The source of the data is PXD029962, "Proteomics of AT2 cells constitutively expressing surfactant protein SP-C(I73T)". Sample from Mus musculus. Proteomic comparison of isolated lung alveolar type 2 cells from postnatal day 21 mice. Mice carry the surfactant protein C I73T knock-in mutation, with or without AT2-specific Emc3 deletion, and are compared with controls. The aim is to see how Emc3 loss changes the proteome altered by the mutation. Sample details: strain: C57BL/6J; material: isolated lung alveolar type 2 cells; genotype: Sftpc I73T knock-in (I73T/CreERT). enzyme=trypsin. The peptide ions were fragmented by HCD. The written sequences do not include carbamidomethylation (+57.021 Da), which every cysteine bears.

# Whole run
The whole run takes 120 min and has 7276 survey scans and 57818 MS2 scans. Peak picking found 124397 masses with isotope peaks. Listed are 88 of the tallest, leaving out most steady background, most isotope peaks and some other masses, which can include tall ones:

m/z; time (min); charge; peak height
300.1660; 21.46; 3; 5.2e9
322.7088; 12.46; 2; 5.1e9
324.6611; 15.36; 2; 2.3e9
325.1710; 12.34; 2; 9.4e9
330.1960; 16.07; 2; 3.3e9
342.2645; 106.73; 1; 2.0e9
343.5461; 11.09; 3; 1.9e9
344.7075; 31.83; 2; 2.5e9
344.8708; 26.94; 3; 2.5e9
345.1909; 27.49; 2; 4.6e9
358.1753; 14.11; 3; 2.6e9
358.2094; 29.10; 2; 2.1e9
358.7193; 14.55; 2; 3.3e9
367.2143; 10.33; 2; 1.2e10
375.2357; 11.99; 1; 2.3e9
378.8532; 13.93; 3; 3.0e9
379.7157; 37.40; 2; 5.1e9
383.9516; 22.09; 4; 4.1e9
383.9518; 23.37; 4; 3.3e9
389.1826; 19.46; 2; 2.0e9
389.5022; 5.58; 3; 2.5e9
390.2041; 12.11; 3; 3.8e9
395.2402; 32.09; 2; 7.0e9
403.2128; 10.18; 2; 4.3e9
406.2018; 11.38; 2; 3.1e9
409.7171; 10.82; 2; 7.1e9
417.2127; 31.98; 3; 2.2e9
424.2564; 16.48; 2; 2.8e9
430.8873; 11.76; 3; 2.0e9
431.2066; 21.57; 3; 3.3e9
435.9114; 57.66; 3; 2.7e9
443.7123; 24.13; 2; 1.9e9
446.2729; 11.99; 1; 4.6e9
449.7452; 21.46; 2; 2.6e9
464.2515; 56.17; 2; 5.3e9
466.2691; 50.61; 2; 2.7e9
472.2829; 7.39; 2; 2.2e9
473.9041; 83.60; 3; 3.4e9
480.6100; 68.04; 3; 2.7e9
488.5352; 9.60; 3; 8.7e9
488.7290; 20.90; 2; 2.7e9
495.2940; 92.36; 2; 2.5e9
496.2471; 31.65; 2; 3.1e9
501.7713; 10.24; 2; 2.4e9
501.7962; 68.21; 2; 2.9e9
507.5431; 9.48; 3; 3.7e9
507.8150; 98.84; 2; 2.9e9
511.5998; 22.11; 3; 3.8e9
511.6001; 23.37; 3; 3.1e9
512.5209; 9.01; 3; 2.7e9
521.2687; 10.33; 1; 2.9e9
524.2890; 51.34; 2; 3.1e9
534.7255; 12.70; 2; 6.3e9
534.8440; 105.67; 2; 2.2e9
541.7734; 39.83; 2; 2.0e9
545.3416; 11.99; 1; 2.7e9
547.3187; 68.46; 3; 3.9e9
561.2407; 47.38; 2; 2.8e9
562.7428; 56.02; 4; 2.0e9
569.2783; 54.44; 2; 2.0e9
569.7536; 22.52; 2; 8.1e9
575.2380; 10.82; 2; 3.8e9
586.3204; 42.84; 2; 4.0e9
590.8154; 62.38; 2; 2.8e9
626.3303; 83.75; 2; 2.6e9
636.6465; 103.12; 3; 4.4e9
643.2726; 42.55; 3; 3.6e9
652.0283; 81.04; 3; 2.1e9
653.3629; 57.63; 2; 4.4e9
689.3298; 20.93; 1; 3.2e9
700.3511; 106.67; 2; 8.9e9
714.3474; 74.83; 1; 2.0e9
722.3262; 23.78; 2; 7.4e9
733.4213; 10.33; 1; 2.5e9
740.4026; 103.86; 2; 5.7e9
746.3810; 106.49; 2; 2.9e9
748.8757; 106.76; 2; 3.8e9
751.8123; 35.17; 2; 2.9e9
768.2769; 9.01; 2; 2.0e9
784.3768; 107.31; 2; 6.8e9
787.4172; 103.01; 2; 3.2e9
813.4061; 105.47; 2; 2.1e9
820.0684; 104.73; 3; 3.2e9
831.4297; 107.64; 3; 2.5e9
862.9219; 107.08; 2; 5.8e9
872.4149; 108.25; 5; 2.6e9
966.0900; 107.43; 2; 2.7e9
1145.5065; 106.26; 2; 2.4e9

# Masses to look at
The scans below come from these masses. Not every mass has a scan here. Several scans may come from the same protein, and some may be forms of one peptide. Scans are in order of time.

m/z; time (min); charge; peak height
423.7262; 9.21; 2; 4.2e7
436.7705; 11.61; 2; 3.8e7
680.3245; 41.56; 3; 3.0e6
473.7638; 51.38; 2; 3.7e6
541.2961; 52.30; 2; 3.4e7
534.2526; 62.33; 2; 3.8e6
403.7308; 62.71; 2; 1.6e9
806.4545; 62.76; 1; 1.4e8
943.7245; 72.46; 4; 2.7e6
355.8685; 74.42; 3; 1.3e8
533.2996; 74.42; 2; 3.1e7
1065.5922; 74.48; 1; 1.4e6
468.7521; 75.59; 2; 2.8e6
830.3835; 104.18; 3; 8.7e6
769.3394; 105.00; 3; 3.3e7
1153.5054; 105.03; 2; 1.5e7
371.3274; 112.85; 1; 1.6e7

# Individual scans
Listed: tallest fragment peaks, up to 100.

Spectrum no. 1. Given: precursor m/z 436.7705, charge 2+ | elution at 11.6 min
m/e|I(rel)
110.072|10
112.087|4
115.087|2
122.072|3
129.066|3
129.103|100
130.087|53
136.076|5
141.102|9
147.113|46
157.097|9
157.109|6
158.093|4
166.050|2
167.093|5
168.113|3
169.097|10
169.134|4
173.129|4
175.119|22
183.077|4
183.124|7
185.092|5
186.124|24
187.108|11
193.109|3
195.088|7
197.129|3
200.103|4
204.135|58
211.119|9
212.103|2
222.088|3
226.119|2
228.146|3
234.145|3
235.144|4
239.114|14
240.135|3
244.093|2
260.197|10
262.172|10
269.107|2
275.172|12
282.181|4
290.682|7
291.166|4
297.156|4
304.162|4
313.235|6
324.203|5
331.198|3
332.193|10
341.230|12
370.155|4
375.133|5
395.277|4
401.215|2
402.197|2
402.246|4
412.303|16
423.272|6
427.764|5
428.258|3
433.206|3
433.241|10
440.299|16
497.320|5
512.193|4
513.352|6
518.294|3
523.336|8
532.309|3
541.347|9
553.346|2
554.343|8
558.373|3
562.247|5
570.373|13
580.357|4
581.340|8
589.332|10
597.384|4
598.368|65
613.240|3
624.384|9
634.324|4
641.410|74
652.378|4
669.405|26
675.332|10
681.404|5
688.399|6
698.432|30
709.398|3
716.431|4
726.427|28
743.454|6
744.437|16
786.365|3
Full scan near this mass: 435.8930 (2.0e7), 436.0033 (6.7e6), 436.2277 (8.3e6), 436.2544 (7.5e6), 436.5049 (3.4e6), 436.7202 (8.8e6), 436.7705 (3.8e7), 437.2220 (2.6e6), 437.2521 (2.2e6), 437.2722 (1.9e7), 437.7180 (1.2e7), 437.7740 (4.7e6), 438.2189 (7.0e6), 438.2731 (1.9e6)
Explained peaks: 147.113 (y_1 +K), 204.135 (y_2 +G), 275.172 (y_3 +A), 332.193 (y_4 +G), 433.241 (y_5 +T), 532.309 (y_6 +V), 716.431 (y_8 +AL), 228.146 (b_2 +RA), 341.230 (b_3 +L), 440.299 (b_4 +V), 541.347 (b_5 +T), 598.368 (b_6 +G), 669.405 (b_7 +A), 726.427 (b_8 +G), 129.103 (y_1-H2O), 130.087 (y_1-NH3), 186.124 (y_2-H2O), 187.108 (y_2-NH3), 211.119 (b_2-NH3), 324.203 (b_3-NH3), 423.272 (b_4-NH3), 523.336 (b_5-H2O), 262.172 (b_5-H2O++), 580.357 (b_6-H2O), 581.340 (b_6-NH3), 290.682 (b_6-H2O++), 652.378 (b_7-NH3), 709.398 (b_8-NH3), 313.235 (a_3), 412.303 (a_4), 513.352 (a_5), 570.373 (a_6), 641.410 (a_7), 698.432 (a_8), 427.764 (precursor-H2O++), 428.258 (precursor-NH3++), 129.066 (internal GA), 112.087 (imm. R-NH3)
What it could be: {"RALVTGAGK": "99%"}
Source protein: Carbonyl reductase [NADPH] 2 (Cbr2, P08074) (or a close relative)
Likely co-fragmented peptide: SPVAVQGSK/2 at m/z 436.75, with 185.092 (b_2), 234.145 (y_2), 291.166 (y_3), 518.294 (y_5), 589.332 (y_6), 688.399 (y_7)

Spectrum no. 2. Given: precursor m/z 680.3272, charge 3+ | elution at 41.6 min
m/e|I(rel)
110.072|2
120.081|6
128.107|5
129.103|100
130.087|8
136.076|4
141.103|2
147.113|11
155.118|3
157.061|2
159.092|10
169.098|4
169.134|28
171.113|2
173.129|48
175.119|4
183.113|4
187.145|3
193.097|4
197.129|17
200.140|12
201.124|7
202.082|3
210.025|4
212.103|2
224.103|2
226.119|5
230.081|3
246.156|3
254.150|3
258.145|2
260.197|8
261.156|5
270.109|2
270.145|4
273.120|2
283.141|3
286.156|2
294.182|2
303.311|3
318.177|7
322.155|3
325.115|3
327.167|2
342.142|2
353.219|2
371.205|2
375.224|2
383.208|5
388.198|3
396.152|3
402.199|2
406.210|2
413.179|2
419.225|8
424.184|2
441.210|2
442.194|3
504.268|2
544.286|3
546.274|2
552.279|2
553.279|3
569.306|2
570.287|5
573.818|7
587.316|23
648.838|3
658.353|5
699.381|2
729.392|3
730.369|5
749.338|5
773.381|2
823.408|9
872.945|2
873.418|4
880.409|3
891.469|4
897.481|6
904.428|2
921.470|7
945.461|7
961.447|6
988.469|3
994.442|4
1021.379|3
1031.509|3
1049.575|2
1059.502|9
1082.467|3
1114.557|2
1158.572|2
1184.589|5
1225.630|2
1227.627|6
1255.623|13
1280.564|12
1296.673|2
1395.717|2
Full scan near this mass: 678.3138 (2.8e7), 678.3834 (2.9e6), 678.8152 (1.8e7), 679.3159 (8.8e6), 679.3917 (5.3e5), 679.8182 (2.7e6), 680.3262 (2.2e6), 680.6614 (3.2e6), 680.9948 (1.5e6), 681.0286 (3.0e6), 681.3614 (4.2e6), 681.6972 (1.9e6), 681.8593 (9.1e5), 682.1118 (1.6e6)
Explained peaks: 147.113 (y_1 +K), 260.197 (y_2 +L), 375.224 (y_3 +D), 504.268 (y_4 +E), 880.409 (y_7 +NFD), 1082.467 (y_9 +SD), 1280.564 (y_11 +PT), 201.124 (b_2 +TV), 402.199 (b_4 +SN), 129.103 (y_1-H2O), 130.087 (y_1-NH3), 749.338 (y_6-NH3), 183.113 (b_2-H2O), 270.145 (b_3-H2O), 441.210 (b_5-H2O), 442.194 (b_5-NH3), 173.129 (a_2), 273.120 (internal NGT), 120.081 (imm. F)
What it could be: {"TVSNGTAKPTSDNFDEDLK": "99%"}
Source protein: Transmembrane protein 87B (Tmem87b, Q8BKU8)
Likely co-fragmented peptide: AKPVWYAGRDPAAAPATGNK/3 at m/z 681.03, with 200.140 (b_2), 261.156 (y_2), 318.177 (y_3), 419.225 (y_4), 587.316 (y_6), 658.353 (y_7), 729.392 (y_8), 897.481 (y_10), 1225.630 (y_13), 1296.673 (y_14)

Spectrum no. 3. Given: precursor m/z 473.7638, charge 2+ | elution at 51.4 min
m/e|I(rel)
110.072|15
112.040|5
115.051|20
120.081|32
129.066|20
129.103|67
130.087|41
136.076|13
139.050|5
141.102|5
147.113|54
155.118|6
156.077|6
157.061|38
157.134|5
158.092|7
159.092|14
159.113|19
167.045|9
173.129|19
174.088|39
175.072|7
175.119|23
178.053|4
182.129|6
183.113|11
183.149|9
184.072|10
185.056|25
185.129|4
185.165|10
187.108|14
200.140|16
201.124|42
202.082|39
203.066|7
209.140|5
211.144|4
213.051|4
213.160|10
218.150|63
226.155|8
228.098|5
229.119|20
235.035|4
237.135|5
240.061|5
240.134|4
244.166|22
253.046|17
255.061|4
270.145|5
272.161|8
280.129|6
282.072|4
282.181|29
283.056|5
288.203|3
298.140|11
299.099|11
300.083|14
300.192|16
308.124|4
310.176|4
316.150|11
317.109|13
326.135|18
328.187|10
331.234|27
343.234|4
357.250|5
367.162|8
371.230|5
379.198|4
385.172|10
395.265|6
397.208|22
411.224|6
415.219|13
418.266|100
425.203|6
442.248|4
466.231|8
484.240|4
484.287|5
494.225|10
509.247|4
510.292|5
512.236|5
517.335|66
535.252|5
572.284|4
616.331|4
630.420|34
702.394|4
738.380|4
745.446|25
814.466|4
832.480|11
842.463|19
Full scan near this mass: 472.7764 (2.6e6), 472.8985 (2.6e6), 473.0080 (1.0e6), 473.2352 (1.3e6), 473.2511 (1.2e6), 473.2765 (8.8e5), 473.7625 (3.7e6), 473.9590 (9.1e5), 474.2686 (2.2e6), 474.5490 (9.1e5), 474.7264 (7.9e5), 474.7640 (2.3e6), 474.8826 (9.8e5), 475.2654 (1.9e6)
Explained peaks: 147.113 (y_1 +K), 218.150 (y_2 +A), 331.234 (y_3 +L), 418.266 (y_4 +S), 517.335 (y_5 +V), 630.420 (y_6 +L), 745.446 (y_7 +D), 832.480 (y_8 +S), 202.082 (b_2 +NS), 317.109 (b_3 +D), 129.103 (y_1-H2O), 130.087 (y_1-NH3), 200.140 (y_2-H2O), 201.124 (y_2-NH3), 814.466 (y_8-H2O), 184.072 (b_2-H2O), 185.056 (b_2-NH3), 299.099 (b_3-H2O), 300.083 (b_3-NH3), 512.236 (b_5-NH3), 174.088 (a_2), 157.134 (internal LA-CO), 159.113 (internal VS-CO), 175.072 (internal SD-CO), 185.129 (internal LA), 185.165 (internal LV-CO), 187.108 (internal VS), 203.066 (internal SD), 213.160 (internal LV), 229.119 (internal DL), 272.161 (internal SLA), 282.181 (internal LVS-H2O), 298.140 (internal SDL-H2O), 300.192 (internal LVS), 316.150 (internal SDL), 328.187 (internal DLV), 371.230 (internal VSLA), 415.219 (internal SDLV)
What it could be: {"NSDLVSLAK": "99%"}
Source protein: Carbonyl reductase [NADPH] 2 (Cbr2, P08074)

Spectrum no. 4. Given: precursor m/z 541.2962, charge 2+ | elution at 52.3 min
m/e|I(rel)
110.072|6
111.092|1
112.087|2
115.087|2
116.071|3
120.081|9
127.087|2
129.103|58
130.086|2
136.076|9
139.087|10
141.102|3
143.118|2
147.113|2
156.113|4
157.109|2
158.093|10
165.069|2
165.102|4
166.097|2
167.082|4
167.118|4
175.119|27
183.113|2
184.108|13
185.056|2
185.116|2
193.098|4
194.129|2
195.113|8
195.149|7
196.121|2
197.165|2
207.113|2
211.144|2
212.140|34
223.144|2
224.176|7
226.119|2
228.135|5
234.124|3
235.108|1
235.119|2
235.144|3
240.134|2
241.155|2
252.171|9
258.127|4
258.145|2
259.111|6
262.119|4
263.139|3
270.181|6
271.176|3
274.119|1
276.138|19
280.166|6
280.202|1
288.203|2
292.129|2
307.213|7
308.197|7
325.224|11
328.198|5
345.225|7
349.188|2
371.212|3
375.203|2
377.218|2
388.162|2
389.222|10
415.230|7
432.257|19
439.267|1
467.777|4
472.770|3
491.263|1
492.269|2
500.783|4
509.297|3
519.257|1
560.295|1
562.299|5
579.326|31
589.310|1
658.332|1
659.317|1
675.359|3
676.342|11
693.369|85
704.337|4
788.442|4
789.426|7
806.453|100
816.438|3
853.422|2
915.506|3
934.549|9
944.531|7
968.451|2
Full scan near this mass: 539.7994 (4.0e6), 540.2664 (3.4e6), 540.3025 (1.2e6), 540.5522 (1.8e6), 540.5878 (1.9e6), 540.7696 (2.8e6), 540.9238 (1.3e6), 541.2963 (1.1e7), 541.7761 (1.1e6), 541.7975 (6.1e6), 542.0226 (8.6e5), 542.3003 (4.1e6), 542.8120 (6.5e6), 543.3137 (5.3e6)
Explained peaks: 175.119 (y_1 +R), 288.203 (y_2 +L), 345.225 (y_3 +G), 432.257 (y_4 +S), 579.326 (y_5 +F), 693.369 (y_6 +N), 806.453 (y_7 +L), 934.549 (y_8 +K), 467.777 (y_8++), 276.138 (b_2 +M[Oxidation]K), 389.222 (b_3 +L), 157.109 (y_1-H2O), 158.093 (y_1-NH3), 271.176 (y_2-NH3), 328.198 (y_3-NH3), 415.230 (y_4-NH3), 562.299 (y_5-NH3), 675.359 (y_6-H2O), 676.342 (y_6-NH3), 788.442 (y_7-H2O), 789.426 (y_7-NH3), 212.140 (b_2-CH4SO), 258.127 (b_2-H2O), 259.111 (b_2-NH3), 325.224 (b_3-CH4SO), 371.212 (b_3-H2O), 439.267 (b_4-CH4SO), 509.297 (precursor-CH4SO++), 207.113 (internal FS-CO), 228.135 (internal LN), 234.124 (internal NF-CO), 235.108 (internal FS), 240.134 (internal SGL-H2O), 258.145 (internal SGL), 262.119 (internal NF), 274.119 (internal FSG-H2O), 292.129 (internal FSG), 375.203 (internal LNF), 112.087 (imm. R-NH3), 120.081 (imm. F)
What it could be: {"M[Oxidation]KLNFSGLR": "99%"}
Source protein: Carbonyl reductase [NADPH] 2 (Cbr2, P08074)

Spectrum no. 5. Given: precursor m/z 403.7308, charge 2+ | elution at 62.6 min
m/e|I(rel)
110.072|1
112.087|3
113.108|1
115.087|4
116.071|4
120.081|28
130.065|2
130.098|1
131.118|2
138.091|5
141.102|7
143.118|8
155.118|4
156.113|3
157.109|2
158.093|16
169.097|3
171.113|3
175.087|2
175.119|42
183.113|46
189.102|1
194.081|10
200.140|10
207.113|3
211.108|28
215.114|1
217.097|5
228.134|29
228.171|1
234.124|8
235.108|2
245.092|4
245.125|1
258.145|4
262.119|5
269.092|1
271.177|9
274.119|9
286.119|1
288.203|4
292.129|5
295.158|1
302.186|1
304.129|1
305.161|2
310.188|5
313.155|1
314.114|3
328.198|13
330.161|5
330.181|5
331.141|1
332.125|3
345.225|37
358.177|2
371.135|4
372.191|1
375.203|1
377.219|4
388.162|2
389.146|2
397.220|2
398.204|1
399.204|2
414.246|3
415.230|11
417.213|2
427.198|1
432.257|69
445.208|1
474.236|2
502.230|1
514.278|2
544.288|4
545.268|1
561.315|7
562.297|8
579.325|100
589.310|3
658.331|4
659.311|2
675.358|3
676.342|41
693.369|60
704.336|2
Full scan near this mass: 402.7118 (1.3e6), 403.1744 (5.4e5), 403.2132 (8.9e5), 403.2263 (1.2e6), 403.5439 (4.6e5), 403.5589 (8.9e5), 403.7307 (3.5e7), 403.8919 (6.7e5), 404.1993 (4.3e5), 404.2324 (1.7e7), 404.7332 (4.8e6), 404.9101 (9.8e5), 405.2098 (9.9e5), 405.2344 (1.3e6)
Relative to scan 4, this peptide measures about 275.13 Da lighter. The peaks in common include that scan's y_1, y_2, y_3, y_4, y_5 and y_6.
Explained peaks: 175.119 (y_1 +R), 288.203 (y_2 +L), 345.225 (y_3 +G), 432.257 (y_4 +S), 579.325 (y_5 +F), 693.369 (y_6 +N), 228.134 (b_2 +LN), 375.203 (b_3 +F), 157.109 (y_1-H2O), 158.093 (y_1-NH3), 271.177 (y_2-NH3), 328.198 (y_3-NH3), 414.246 (y_4-H2O), 415.230 (y_4-NH3), 561.315 (y_5-H2O), 562.297 (y_5-NH3), 675.358 (y_6-H2O), 676.342 (y_6-NH3), 211.108 (b_2-NH3), 358.177 (b_3-NH3), 445.208 (b_4-NH3), 502.230 (b_5-NH3), 200.140 (a_2), 143.118 (internal GL-CO), 171.113 (internal GL), 207.113 (internal FS-CO), 217.097 (internal FS-H2O), 234.124 (internal NF-CO), 235.108 (internal FS), 258.145 (internal SGL), 262.119 (internal NF), 274.119 (internal FSG-H2O), 292.129 (internal FSG), 112.087 (imm. R-NH3), 120.081 (imm. F)
What it could be: {"LNFSGLR": "99%"}
Source protein: Carbonyl reductase [NADPH] 2 (Cbr2, P08074)

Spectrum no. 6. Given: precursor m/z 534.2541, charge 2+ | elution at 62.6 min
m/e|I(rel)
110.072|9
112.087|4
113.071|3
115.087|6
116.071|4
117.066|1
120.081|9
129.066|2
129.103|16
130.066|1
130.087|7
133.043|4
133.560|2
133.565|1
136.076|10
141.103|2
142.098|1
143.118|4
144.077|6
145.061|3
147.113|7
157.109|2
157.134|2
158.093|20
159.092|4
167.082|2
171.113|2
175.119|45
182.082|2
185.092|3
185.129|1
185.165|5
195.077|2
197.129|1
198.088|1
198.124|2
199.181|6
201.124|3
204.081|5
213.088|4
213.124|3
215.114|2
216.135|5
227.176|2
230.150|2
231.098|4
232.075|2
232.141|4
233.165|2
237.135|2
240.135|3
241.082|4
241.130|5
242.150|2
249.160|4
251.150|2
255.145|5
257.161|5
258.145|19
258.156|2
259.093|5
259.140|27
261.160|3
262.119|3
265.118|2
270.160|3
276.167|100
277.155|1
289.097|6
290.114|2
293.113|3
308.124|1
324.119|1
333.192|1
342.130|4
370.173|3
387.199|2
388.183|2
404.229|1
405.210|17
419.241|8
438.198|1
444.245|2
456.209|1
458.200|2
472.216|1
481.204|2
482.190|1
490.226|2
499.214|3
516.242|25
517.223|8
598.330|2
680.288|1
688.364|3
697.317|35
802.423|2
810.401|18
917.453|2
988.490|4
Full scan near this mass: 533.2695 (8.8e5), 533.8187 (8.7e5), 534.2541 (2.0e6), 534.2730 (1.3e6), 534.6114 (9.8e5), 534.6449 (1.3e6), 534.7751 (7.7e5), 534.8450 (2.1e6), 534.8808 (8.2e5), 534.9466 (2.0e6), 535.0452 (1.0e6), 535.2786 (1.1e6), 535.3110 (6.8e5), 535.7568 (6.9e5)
Explained peaks: no assignments
What it could be: unidentified

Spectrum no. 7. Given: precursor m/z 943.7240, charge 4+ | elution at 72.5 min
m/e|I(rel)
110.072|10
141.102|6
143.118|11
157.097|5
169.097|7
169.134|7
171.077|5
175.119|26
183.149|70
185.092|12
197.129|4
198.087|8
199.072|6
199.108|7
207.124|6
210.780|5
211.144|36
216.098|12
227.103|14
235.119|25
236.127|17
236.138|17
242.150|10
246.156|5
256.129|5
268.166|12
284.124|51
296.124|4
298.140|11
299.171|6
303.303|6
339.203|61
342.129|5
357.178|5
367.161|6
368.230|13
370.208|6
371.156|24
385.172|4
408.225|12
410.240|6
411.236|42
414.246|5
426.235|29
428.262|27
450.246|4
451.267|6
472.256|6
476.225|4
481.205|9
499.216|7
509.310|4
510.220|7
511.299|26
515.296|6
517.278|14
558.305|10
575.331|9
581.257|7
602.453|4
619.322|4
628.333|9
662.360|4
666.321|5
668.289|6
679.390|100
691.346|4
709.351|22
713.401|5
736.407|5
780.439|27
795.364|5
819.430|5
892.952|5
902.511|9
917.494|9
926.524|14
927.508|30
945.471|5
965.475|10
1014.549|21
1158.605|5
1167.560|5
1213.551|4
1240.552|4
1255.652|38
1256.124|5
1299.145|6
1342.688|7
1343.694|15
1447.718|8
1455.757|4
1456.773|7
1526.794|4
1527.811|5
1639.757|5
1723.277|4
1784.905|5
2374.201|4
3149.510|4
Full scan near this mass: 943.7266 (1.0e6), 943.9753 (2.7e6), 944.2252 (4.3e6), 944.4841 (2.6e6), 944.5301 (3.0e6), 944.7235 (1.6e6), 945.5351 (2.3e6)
Explained peaks: 175.119 (y_1 +R), 246.156 (y_2 +A), 414.246 (y_4 +PA), 511.299 (y_5 +P), 679.390 (y_7 +PA), 780.439 (y_8 +T), 917.494 (y_9 +H), 1014.549 (y_10 +P), 1158.605 (y_12 +GS), 1255.652 (y_13 +P), 628.333 (y_13++), 1342.688 (y_14 +S), 1455.757 (y_15 +L), 1526.794 (y_16 +A), 268.166 (b_3 +AVP), 509.310 (b_5 +IQ), 662.360 (y_7-NH3), 450.246 (y_9-H2O++), 619.322 (y_13-H2O++), 819.430 (y_17-NH3++), 143.118 (a_2), 198.087 (internal ASG-H2O), 216.098 (internal ASG), 256.129 (internal SPA), 284.124 (internal PAD), 298.140 (internal PEA), 339.203 (internal PIQ), 342.129 (internal DPE), 371.156 (internal SPAD), 385.172 (internal PEAS), 426.235 (internal PIQS), 476.225 (internal PGSPH), 510.220 (internal PADPE), 581.257 (internal PADPEA), 110.072 (imm. H), 1527.811 (y_16 isotope)
What it could be: {"AVPIQSPADPEASGTTELSHEQALSPGSPHTPAPPAAR": "90%"}
Source protein: Serine beta-lactamase-like protein LACTB, mitochondrial (Lactb, Q9EP89)

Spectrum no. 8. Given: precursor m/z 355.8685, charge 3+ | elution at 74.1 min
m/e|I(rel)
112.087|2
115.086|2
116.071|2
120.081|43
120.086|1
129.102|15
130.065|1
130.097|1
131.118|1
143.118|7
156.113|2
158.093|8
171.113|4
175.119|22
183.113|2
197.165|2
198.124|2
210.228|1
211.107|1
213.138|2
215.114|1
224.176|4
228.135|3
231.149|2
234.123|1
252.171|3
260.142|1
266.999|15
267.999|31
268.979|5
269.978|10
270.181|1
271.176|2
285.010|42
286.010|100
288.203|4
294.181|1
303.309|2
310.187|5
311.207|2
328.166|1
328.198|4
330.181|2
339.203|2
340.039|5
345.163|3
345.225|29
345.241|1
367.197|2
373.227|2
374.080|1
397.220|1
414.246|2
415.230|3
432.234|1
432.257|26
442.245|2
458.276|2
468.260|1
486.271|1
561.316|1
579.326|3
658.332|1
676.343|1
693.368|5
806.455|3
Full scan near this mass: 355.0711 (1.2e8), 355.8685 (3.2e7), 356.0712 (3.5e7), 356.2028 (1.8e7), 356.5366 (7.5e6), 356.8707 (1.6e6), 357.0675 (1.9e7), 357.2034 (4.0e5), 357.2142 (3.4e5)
Relative to scan 4, the neutral mass is about 15.99 Da lighter. The peaks in common include that scan's y_1, y_2, y_3, y_4, y_5, y_6 and y_7. Shifted by that mass: that scan's b_2 to 260.142, b_3 to 373.227.
Explained peaks: 175.119 (y_1 +R), 288.203 (y_2 +L), 345.225 (y_3 +G), 432.257 (y_4 +S), 579.326 (y_5 +F), 693.368 (y_6 +N), 806.455 (y_7 +L), 260.142 (b_2 +MK), 373.227 (b_3 +L), 158.093 (y_1-NH3), 271.176 (y_2-NH3), 328.198 (y_3-NH3), 414.246 (y_4-H2O), 415.230 (y_4-NH3), 561.316 (y_5-H2O), 676.343 (y_6-NH3), 112.087 (imm. R-NH3), 120.081 (imm. F)
What it could be: {"MKLNFSGLR": "99%"}
Source protein: Carbonyl reductase [NADPH] 2 (Cbr2, P08074)

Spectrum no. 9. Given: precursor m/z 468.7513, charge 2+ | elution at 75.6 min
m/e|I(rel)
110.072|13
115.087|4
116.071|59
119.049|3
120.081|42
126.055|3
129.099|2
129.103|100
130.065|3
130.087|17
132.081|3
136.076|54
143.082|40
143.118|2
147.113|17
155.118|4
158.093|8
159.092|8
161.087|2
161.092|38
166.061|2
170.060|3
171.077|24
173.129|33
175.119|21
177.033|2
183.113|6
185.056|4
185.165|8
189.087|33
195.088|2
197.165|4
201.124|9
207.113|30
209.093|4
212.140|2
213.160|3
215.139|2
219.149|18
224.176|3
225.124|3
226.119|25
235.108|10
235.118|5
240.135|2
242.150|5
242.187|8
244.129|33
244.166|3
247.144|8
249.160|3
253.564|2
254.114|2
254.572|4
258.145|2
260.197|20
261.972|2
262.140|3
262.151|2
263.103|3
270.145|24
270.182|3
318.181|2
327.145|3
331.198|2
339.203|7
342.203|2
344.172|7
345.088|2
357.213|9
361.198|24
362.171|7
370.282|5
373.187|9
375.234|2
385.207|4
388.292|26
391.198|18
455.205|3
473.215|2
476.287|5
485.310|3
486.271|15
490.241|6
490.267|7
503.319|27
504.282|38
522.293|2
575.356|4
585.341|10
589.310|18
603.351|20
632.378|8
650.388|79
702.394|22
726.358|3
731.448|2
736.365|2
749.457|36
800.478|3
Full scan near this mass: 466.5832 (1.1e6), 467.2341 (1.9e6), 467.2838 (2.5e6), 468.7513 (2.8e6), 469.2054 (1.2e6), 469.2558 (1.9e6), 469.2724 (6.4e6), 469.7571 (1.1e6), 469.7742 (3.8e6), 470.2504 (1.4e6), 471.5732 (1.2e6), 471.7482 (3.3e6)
Explained peaks: 175.119 (y_1 +R), 361.198 (y_2 +W), 490.241 (y_3 +E), 589.310 (y_4 +V), 702.394 (y_5 +I), 235.108 (b_2 +AY), 158.093 (y_1-NH3), 344.172 (y_2-NH3), 473.215 (y_3-NH3), 207.113 (a_2), 136.076 (imm. Y), 159.092 (imm. W)
What it could be: {"AYIVEWR": "99%"}
Source protein: Cullin-5 (Cul5, Q9D5V5)

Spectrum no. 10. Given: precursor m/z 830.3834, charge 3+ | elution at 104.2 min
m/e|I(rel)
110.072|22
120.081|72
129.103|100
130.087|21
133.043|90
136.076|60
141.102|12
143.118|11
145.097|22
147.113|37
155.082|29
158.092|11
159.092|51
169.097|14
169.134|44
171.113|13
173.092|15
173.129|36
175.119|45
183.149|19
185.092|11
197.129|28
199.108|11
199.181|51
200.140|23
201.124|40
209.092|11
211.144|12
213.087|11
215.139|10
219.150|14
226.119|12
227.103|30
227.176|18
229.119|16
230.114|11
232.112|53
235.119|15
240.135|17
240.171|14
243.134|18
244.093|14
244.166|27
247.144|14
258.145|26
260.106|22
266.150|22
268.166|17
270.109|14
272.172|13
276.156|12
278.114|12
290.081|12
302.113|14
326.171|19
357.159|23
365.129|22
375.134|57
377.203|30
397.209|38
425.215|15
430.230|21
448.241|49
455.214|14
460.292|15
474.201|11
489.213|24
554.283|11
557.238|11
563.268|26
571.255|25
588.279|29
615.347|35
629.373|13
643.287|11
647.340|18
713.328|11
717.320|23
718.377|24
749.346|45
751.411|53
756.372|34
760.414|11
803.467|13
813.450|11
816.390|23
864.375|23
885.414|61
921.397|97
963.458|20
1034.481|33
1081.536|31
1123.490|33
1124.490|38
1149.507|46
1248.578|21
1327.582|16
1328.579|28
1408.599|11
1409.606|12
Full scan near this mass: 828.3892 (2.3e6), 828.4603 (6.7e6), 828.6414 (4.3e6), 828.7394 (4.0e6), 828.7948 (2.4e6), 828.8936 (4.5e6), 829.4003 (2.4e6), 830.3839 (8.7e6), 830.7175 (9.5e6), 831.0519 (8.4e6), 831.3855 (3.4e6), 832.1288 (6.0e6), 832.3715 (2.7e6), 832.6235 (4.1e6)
Explained peaks: 147.113 (y_1 +K), 276.156 (y_2 +E), 377.203 (y_3 +T), 448.241 (y_4 +A), 563.268 (y_5 +D), 749.346 (y_6 +W), 864.375 (y_7 +D), 921.397 (y_8 +G), 1034.481 (y_9 +L), 1149.507 (y_10 +D), 1248.578 (y_11 +V), 1408.599 (y_12 +C), 200.140 (b_2 +AK), 489.213 (b_4 +EC), 643.287 (b_6 +PG), 756.372 (b_7 +I), 885.414 (b_8 +E), 1081.536 (b_10 +PV), 129.103 (y_1-H2O), 130.087 (y_1-NH3), 258.145 (y_2-H2O), 430.230 (y_4-H2O), 268.166 (internal PGI), 326.171 (internal EPV), 357.159 (internal PVC), 375.134 (internal CVD), 397.209 (internal PGIE), 474.201 (internal VCVD), 571.255 (internal PVCVD), 133.043 (imm. C(cam)), 159.092 (imm. W), 1409.606 (y_12 isotope)
What it could be: {"AKECPGIEPVCVDLGDWDATEK": "99%"}
Source protein: Carbonyl reductase [NADPH] 2 (Cbr2, P08074)

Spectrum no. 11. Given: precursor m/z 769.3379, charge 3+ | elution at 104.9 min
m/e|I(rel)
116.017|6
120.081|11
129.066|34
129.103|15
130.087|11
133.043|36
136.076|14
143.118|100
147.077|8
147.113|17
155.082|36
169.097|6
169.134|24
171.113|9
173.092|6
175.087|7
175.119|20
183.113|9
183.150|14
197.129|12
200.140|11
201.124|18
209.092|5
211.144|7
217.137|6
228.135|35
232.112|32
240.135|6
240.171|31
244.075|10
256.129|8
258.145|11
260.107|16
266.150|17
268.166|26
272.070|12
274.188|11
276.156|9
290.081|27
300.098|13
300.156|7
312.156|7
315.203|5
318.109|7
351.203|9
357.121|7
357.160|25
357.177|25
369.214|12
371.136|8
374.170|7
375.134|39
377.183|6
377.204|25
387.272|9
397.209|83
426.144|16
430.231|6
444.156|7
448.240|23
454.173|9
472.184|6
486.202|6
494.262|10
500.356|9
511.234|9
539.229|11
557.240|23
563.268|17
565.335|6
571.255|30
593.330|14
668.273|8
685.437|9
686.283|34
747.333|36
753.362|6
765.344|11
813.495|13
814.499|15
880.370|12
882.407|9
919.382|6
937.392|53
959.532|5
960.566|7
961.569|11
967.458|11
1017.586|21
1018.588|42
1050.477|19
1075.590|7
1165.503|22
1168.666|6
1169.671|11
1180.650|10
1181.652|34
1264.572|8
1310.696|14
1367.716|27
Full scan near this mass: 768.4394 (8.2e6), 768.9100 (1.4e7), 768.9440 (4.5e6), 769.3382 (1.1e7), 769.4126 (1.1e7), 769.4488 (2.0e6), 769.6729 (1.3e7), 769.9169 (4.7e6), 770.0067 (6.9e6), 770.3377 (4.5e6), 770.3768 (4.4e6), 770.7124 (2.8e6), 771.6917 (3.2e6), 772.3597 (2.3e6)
Relative to scan 10, the neutral mass is about 183.14 Da lighter. The peaks in common include scan 10's y_1, y_2, y_3, y_4 and y_5.
Explained peaks: 147.113 (y_1 +K), 276.156 (y_2 +E), 377.204 (y_3 +T), 448.240 (y_4 +A), 563.268 (y_5 +D), 765.344 (y_6 +W[Oxidation]), 880.370 (y_7 +D), 937.392 (y_8 +G), 1050.477 (y_9 +L), 1165.503 (y_10 +D), 1264.572 (y_11 +V), 290.081 (b_2 +EC), 444.156 (b_4 +PG), 557.240 (b_5 +I), 686.283 (b_6 +E), 882.407 (b_8 +PV), 129.103 (y_1-H2O), 130.087 (y_1-NH3), 258.145 (y_2-H2O), 430.231 (y_4-H2O), 747.333 (y_6-H2O), 374.170 (y_6-H2O++), 919.382 (y_8-H2O), 272.070 (b_2-H2O), 426.144 (b_4-H2O), 539.229 (b_5-H2O), 668.273 (b_6-H2O), 268.166 (internal PGI), 300.156 (internal GIE), 357.160 (internal PVC), 375.134 (internal CVD), 397.209 (internal PGIE), 486.202 (internal EPVC), 494.262 (internal PGIEP), 571.255 (internal PVCVD), 593.330 (internal PGIEPV), 133.043 (imm. C(cam))
What it could be: {"ECPGIEPVCVDLGDW[Oxidation]DATEK": "90%"}
Source protein: Carbonyl reductase [NADPH] 2 (Cbr2, P08074)

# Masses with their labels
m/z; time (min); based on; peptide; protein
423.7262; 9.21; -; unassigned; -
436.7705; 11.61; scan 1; RALVTGAGK; Cbr2 (or a close relative)
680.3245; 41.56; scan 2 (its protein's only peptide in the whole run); TVSNGTAKPTSDNFDEDLK; Tmem87b (rests on one peptide)
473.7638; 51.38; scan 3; NSDLVSLAK; Cbr2
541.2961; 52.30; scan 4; M[Oxidation]KLNFSGLR; Cbr2
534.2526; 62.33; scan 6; unassigned; -
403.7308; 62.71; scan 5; LNFSGLR; Cbr2
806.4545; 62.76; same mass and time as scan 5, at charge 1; LNFSGLR; Cbr2
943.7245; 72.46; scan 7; AVPIQSPADPEASGTTELSHEQALSPGSPHTPAPPAAR; Lactb
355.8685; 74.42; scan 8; MKLNFSGLR; Cbr2
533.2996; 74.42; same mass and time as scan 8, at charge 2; MKLNFSGLR; Cbr2
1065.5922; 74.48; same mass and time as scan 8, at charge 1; MKLNFSGLR; Cbr2
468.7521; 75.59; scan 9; AYIVEWR; Cul5
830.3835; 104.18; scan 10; AKECPGIEPVCVDLGDWDATEK; Cbr2
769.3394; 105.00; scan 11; ECPGIEPVCVDLGDW[Oxidation]DATEK; Cbr2
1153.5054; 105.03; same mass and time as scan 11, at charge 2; ECPGIEPVCVDLGDW[Oxidation]DATEK; Cbr2
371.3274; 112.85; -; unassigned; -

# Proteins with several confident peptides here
- Scans 1, 3, 4, 5, 8, 10 and 11: 6 peptides of Carbonyl reductase [NADPH] 2 (Cbr2, P08074). These scans cover residues 1-17 and 41-69 of its 244 residues. 1 of the peptides could also come from a close relative.